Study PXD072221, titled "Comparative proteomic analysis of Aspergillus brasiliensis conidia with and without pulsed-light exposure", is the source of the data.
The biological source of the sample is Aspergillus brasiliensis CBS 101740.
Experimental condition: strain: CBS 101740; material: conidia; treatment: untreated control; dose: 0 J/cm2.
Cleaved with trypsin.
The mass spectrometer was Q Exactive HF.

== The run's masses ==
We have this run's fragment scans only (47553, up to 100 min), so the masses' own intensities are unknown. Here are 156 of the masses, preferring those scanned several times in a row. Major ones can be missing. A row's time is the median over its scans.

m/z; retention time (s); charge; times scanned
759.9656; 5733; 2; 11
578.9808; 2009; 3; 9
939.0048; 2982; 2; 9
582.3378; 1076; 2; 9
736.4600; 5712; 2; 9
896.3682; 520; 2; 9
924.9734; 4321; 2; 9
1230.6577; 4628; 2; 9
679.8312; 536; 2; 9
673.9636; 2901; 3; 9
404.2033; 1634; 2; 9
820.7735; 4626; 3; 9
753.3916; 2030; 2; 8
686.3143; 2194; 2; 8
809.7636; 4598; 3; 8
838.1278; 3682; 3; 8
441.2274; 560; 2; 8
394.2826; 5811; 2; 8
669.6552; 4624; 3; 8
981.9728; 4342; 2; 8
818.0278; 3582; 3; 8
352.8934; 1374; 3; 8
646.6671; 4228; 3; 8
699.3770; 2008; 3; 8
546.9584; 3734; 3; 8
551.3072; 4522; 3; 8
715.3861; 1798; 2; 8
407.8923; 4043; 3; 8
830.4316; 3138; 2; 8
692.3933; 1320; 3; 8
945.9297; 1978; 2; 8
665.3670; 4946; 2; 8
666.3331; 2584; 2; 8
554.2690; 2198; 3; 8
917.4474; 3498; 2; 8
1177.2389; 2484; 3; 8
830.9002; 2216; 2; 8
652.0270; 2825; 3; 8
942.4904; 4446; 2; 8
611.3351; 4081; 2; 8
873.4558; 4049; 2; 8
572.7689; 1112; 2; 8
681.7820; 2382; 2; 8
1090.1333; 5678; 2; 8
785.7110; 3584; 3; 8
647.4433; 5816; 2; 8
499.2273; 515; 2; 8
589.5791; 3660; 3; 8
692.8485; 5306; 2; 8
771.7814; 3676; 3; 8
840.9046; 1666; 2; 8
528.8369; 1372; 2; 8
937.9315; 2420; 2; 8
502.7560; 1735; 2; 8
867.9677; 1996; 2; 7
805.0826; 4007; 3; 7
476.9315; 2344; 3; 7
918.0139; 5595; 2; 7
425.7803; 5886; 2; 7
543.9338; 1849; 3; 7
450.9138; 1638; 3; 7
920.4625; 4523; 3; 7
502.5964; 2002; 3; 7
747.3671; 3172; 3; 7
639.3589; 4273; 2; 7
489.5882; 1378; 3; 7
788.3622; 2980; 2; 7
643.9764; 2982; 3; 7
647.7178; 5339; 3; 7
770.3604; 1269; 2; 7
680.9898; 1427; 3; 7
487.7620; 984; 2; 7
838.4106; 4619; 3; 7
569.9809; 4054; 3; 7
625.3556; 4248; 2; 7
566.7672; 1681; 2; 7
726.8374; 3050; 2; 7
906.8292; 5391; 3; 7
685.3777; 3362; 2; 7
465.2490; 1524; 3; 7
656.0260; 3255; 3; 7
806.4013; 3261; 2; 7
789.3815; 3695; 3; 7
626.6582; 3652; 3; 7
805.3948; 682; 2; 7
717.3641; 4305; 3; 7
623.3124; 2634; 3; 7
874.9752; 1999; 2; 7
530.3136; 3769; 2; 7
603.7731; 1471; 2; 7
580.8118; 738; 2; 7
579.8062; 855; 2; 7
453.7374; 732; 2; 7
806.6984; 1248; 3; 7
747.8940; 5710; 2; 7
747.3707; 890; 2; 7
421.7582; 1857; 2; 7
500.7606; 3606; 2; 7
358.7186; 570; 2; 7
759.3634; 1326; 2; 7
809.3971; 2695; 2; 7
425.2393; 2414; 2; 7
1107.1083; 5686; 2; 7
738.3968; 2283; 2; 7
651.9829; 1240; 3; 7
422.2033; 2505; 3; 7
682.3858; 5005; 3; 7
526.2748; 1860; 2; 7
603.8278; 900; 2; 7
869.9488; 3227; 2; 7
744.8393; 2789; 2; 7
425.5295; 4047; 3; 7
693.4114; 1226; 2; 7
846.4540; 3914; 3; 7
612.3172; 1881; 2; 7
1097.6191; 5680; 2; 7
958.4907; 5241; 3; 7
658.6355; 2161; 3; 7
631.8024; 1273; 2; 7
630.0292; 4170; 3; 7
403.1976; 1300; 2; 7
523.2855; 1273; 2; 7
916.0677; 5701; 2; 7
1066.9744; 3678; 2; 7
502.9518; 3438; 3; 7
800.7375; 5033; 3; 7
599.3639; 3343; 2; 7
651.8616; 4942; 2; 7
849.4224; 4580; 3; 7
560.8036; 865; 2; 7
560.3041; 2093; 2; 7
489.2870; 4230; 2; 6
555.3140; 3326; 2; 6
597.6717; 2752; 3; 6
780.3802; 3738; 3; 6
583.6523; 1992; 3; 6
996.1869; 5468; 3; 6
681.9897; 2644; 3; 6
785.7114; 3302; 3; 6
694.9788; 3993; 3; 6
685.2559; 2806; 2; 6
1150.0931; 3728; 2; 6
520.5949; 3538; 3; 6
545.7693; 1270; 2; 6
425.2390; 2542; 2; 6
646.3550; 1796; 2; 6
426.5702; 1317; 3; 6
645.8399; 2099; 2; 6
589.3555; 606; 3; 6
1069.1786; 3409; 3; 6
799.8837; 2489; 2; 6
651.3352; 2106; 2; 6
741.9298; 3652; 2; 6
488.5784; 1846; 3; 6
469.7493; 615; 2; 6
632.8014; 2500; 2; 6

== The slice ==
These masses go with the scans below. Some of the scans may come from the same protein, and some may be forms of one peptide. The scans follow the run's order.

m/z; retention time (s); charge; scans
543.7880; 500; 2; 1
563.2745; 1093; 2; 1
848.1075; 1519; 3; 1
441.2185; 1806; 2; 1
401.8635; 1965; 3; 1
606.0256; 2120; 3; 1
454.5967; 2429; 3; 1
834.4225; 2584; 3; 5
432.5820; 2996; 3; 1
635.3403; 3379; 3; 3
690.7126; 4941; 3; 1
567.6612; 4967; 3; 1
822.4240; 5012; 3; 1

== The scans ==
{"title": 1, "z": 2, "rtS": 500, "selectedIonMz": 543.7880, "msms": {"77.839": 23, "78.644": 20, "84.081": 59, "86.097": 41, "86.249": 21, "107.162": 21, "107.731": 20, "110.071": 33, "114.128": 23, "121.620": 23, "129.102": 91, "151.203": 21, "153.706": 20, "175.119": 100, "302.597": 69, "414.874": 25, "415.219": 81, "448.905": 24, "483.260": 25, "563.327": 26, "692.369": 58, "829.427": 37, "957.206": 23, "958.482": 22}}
Peptide candidates: {"KEHEIQFR": "99%"}
Ions assigned: 84.08 [immonium K-NH3]; 86.10 [immonium L/I]; 110.07 [immonium H]; 175.12 [y1]; 415.22 [y6++]; 563.33 [y4]; 692.37 [y5]; 829.43 [y6]; 958.48 [y7]

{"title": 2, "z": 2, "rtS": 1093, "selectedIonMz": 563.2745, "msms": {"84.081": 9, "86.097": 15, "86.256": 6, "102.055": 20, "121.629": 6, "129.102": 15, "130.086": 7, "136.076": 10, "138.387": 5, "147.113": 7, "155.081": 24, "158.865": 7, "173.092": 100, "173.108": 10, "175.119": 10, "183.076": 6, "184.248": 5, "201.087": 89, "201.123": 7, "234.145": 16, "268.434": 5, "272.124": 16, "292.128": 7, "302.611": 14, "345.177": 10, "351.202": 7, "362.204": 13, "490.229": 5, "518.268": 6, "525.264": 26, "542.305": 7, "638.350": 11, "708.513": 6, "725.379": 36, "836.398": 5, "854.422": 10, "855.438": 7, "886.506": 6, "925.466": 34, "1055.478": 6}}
Peptide candidates: {"AEAESLYQSK": "99%"}
Ions assigned: 84.08 [immonium K-NH3]; 86.10 [immonium L/I]; 102.06 [immonium E]; 129.10 [y1-H2O]; 130.09 [y1-NH3]; 136.08 [immonium Y]; 147.11 [y1]; 173.09 [a2]; 183.08 [b2-H2O]; 201.09 [b2]; 201.12 [int(SL)]; 234.15 [y2]; 272.12 [b3]; 292.13 [int(YQ)]; 345.18 [y3-NH3]; 362.20 [y3]; 525.26 [y4]; 638.35 [y5]; 725.38 [y6]; 854.42 [y7]; 925.47 [y8]

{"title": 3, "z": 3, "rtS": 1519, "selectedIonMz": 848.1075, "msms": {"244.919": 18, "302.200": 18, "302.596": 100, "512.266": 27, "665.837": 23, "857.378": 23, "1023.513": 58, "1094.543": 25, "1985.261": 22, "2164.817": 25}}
Peptide candidates: {"GHIKPAVSEQEATVAPPSAAQPEAR as its M+1 isotope": "60%"}
Ions assigned: 512.27 [y10++]; 665.84 [b13-H2O++]; 1023.51 [y10]; 1094.54 [y11]

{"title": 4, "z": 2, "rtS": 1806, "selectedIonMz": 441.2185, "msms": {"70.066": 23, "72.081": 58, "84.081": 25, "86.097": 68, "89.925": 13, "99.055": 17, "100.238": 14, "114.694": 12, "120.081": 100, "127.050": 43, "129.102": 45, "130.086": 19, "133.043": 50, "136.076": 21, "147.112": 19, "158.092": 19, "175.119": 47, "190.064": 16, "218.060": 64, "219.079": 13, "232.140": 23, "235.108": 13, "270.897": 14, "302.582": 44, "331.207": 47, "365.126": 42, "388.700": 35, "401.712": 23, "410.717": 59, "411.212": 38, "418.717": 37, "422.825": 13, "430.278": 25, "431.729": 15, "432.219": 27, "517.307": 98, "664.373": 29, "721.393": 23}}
Peptide candidates: {"C[+57.0215]GFSVVGR": "99%"}
Ions assigned: 72.08 [immonium V]; 120.08 [immonium F]; 133.04 [a1]; 158.09 [y1-NH3]; 175.12 [y1]; 190.06 [a2]; 218.06 [b2]; 232.14 [y2]; 235.11 [int(FS)]; 331.21 [y3]; 365.13 [b3]; 430.28 [y4]; 432.22 [prec-H2O++]; 517.31 [y5]; 664.37 [y6]; 721.39 [y7]

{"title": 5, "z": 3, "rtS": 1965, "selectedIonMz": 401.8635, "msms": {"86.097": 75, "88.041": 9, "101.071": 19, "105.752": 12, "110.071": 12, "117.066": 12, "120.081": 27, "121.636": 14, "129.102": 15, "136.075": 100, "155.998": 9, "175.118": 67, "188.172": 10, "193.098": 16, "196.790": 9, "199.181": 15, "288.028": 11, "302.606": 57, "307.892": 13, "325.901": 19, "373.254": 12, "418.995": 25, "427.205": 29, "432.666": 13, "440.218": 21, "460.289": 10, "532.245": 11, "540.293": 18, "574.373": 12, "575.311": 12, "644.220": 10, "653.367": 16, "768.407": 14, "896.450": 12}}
Peptide candidates: {"SGYQDILHDR": "99%"}
Ions assigned: 86.10 [immonium L/I]; 88.04 [immonium D]; 101.07 [immonium Q]; 110.07 [immonium H]; 117.07 [a2]; 136.08 [immonium Y]; 175.12 [y1]; 427.21 [y3]; 440.22 [y7-NH3++]; 540.29 [y4]; 653.37 [y5]; 768.41 [y6]; 896.45 [y7]

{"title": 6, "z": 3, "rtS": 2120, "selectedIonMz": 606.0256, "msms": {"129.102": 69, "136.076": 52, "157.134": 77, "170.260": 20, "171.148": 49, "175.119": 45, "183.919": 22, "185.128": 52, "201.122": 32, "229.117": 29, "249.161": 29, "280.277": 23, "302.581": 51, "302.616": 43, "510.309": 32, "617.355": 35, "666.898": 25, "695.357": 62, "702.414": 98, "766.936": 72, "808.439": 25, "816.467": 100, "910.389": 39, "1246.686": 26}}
Peptide candidates: {"AIVEAVVDRIPNHVKR": "90%"}
Ions assigned: 157.13 [a2]; 175.12 [y1]; 185.13 [b2]; 201.12 [int(VE-CO)]; 229.12 [int(VE)]; 510.31 [y8++]; 617.36 [y10++]; 666.90 [y11++]; 702.41 [y12++]; 766.94 [y13++]; 816.47 [y14++]

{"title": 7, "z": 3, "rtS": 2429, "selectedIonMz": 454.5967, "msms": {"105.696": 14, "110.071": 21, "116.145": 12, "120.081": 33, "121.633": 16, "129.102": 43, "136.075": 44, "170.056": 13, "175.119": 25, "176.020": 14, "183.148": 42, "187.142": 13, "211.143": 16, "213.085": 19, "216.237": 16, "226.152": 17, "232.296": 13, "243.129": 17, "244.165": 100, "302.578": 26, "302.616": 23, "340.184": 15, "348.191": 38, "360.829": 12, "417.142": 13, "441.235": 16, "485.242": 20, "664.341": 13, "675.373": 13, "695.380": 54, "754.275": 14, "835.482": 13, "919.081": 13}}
Peptide candidates: {"LPLETIPLHGSGK": "90%"}
Ions assigned: 110.07 [immonium H]; 129.10 [y1-H2O]; 183.15 [a2]; 211.14 [b2]; 243.13 [y5++]; 340.18 [int(PLE)]; 348.19 [y4]; 441.24 [int(PLET)]; 485.24 [y5]; 695.38 [y7]

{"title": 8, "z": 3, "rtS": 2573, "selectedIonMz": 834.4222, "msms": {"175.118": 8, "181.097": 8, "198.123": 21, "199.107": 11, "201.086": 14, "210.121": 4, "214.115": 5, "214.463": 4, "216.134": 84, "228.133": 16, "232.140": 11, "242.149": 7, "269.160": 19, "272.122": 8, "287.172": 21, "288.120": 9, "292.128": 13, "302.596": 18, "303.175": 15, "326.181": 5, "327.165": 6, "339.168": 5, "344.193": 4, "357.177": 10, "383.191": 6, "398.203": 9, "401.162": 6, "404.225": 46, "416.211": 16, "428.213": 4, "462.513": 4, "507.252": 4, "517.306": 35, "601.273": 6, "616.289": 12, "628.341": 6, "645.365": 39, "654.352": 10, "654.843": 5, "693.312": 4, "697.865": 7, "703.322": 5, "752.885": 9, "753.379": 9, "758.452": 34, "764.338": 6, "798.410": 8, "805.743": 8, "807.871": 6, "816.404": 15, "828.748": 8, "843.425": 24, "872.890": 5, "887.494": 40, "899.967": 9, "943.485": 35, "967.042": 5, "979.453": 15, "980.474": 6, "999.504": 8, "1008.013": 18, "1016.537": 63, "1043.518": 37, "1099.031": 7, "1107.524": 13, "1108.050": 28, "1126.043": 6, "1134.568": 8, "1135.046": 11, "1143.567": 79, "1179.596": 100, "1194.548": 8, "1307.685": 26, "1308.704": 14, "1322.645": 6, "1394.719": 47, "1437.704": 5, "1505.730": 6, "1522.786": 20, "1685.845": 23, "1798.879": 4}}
Peptide candidates: {"SKAEAESLYQSKYEELQITAGR": "99%"}
Ions assigned: 175.12 [y1]; 198.12 [b2-H2O]; 199.11 [b2-NH3]; 201.09 [int(AE)]; 216.13 [b2]; 232.14 [y2]; 242.15 [int(LQ)]; 269.16 [b3-H2O]; 272.12 [int(AEA)]; 287.17 [b3]; 288.12 [int(AES)]; 292.13 [int(YQ)]; 303.18 [y3]; 326.18 [int(QSK-H2O)]; 344.19 [int(QSK)]; 398.20 [b4-H2O]; 401.16 [int(AEAE)]; 404.23 [y4]; 416.21 [b4]; 507.25 [int(YQSK)]; 517.31 [y5]; 616.29 [b6]; 628.34 [y6-NH3]; 645.37 [y6]; 654.35 [y11++]; 697.87 [y12++]; 703.32 [b7]; 752.89 [y13-H2O++]; 753.38 [y13-NH3++]; 758.45 [y7]; 798.41 [b8-H2O]; 807.87 [b14++]; 816.40 [b8]; 828.75 [prec-NH3+++]; 843.43 [y14++]; 887.49 [y8]; 899.97 [y15++]; 943.49 [y16++]; 999.50 [y9-NH3]; 1008.01 [y17++]; 1016.54 [y9]; 1043.52 [y18++]; 1099.03 [y19-H2O++]; 1107.52 [b10]; 1108.05 [y19++]; 1134.57 [y20-H2O++]; 1135.05 [y20-NH3++]; 1143.57 [y20++]; 1179.60 [y10]; 1194.55 [b11]; 1307.69 [y11]; 1322.65 [b12]; 1394.72 [y12]; 1505.73 [y13-NH3]; 1522.79 [y13]; 1685.85 [y14]

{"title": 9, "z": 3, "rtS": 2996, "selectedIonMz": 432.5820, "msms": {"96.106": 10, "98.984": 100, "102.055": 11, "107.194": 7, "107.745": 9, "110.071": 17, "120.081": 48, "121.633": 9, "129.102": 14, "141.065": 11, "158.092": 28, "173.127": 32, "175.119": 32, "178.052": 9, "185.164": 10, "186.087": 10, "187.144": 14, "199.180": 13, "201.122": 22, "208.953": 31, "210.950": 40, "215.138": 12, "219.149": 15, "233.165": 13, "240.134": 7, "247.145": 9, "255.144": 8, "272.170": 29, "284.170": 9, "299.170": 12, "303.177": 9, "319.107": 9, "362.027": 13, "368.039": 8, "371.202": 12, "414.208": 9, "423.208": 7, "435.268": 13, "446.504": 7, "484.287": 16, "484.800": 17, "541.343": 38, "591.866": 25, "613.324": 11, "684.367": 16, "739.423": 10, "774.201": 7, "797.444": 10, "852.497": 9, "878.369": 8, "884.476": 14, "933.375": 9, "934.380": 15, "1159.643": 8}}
Peptide candidates: {"NALLSLAEISHK": "99%"}
Ions assigned: 102.06 [immonium E]; 110.07 [immonium H]; 129.10 [y1-H2O]; 158.09 [a2]; 186.09 [b2]; 284.17 [y2]; 299.17 [b3]; 371.20 [y3]; 484.29 [y4]; 613.32 [y5]; 684.37 [y6]; 797.44 [y7]; 884.48 [y8]

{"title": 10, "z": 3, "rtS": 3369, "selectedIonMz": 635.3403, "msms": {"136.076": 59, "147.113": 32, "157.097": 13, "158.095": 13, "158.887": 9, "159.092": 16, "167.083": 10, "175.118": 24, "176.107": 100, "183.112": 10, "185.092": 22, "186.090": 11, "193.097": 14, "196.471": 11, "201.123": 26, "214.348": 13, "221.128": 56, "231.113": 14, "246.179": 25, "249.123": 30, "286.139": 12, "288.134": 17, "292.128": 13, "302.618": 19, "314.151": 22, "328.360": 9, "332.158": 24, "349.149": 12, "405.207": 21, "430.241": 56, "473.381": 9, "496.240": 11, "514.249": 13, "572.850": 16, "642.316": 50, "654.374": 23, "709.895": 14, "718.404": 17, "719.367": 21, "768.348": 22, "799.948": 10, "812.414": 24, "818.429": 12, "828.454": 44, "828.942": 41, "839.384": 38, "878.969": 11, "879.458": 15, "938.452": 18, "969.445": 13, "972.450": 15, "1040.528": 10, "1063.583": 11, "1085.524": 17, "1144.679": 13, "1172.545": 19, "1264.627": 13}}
Peptide candidates: {"FTGYQYGGRPLGITFVK": "99%"}
Ions assigned: 136.08 [immonium Y]; 147.11 [y1]; 221.13 [a2]; 231.11 [b2-H2O]; 246.18 [y2]; 249.12 [b2]; 288.13 [b3-H2O]; 349.15 [int(GYQ)]; 572.85 [y11++]; 654.37 [y12++]; 709.90 [y13-NH3++]; 718.40 [y13++]; 799.95 [y14++]; 828.45 [y15++]; 878.97 [y16++]; 879.46 [b16++]; 1144.68 [y11]

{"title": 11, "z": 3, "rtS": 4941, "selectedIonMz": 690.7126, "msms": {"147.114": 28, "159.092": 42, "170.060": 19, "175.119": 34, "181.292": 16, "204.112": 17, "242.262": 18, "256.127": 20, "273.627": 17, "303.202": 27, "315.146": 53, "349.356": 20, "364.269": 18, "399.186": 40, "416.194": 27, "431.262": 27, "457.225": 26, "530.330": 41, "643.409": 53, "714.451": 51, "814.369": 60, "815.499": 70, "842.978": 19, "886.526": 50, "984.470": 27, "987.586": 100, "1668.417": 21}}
Peptide candidates: {"WQTPVSDVAVTATALVQGVK": "99%"}
Ions assigned: 147.11 [y1]; 159.09 [immonium W]; 303.20 [y3]; 315.15 [b2]; 399.19 [int(PVSD)]; 416.19 [b3]; 431.26 [y4]; 530.33 [y5]; 643.41 [y6]; 714.45 [y7]; 814.37 [b7]; 815.50 [y8]; 886.53 [y9]; 984.47 [b9]; 987.59 [y10]

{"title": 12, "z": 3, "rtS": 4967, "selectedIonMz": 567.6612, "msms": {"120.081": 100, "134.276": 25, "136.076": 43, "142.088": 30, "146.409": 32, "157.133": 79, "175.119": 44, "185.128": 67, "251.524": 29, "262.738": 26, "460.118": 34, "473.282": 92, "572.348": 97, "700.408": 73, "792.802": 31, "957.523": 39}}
Peptide candidates: {"ALAIDFLGSIQVAQVR": "90%"}
Ions assigned: 120.08 [immonium F]; 157.13 [a2]; 175.12 [y1]; 185.13 [b2]; 473.28 [y4]; 572.35 [y5]; 700.41 [y6]

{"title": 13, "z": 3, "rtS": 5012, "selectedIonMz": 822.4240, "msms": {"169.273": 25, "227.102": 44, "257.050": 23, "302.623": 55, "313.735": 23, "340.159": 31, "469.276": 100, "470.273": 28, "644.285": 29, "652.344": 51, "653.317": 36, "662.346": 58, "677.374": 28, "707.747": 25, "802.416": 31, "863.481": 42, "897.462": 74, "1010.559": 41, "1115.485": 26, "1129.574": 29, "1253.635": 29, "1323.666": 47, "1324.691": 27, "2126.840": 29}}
Peptide candidates: {"SGTC[+57.0215]VLALLPEPSELDAELPGPAK as its M+1 isotope": "60%"}
Ions assigned: 469.28 [y5]; 653.32 [int(PEPSEL)]; 662.35 [y13++]; 802.42 [b8]; 897.46 [y9]; 1010.56 [y10]; 1323.67 [y13]

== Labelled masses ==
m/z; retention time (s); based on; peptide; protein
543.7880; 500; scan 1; KEHEIQFR; Phosphoribosylformylglycinamidine synthase (A0A1L9UVU0)
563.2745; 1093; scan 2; AEAESLYQSK; KRT1 of Homo sapiens (or a close relative), a contaminant
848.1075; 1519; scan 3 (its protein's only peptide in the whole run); GHIKPAVSEQEATVAPPSAAQPEAR as its M+1 isotope (uncertain); Vacuolar import/degradation Vid27 C-terminal domain-containing protein (A0A1L9UK61), if the peptide is right (rests on one peptide)
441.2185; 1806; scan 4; C[+57.0215]GFSVVGR; Phosphoribosylformylglycinamidine synthase (A0A1L9UVU0)
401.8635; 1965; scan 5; SGYQDILHDR; Phosphoribosylformylglycinamidine synthase (A0A1L9UVU0)
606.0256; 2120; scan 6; AIVEAVVDRIPNHVKR; protein disulfide-isomerase (A0A1L9UTU0)
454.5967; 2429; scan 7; LPLETIPLHGSGK; Phosphoribosylformylglycinamidine synthase (A0A1L9UVU0)
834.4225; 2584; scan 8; SKAEAESLYQSKYEELQITAGR; KRT1 of Homo sapiens (or a close relative), a contaminant
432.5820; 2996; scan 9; NALLSLAEISHK; protein disulfide-isomerase (A0A1L9UTU0)
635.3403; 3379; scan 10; FTGYQYGGRPLGITFVK; RRM domain-containing protein (A0A1L9UNF0)
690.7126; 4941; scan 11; WQTPVSDVAVTATALVQGVK; Phosphoribosylformylglycinamidine synthase (A0A1L9UVU0)
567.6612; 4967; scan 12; ALAIDFLGSIQVAQVR; protein disulfide-isomerase (A0A1L9UTU0)
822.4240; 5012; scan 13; SGTC[+57.0215]VLALLPEPSELDAELPGPAK as its M+1 isotope (uncertain); protein disulfide-isomerase (A0A1L9UTU0), if the peptide is right

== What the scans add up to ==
- Scans 1, 4, 5, 7 and 11: 5 peptides of Phosphoribosylformylglycinamidine synthase (ASPBRDRAFT_118215, A0A1L9UVU0). These scans cover residues 131-140, 162-174, 587-594, 706-725 and 980-987 of its 1361 residues.
- Scans 2 and 8: 2 peptides of Keratin, type II cytoskeletal 1 (KRT1, P04264, Homo sapiens), a common contaminant. These scans cover residues 365-386 of its 644 residues.
- Scans 6, 9 and 12: 3 peptides of protein disulfide-isomerase (ASPBRDRAFT_205051, A0A1L9UTU0). These scans cover residues 133-148, 182-197 and 336-347 of its 472 residues. Scan 13 may belong here too.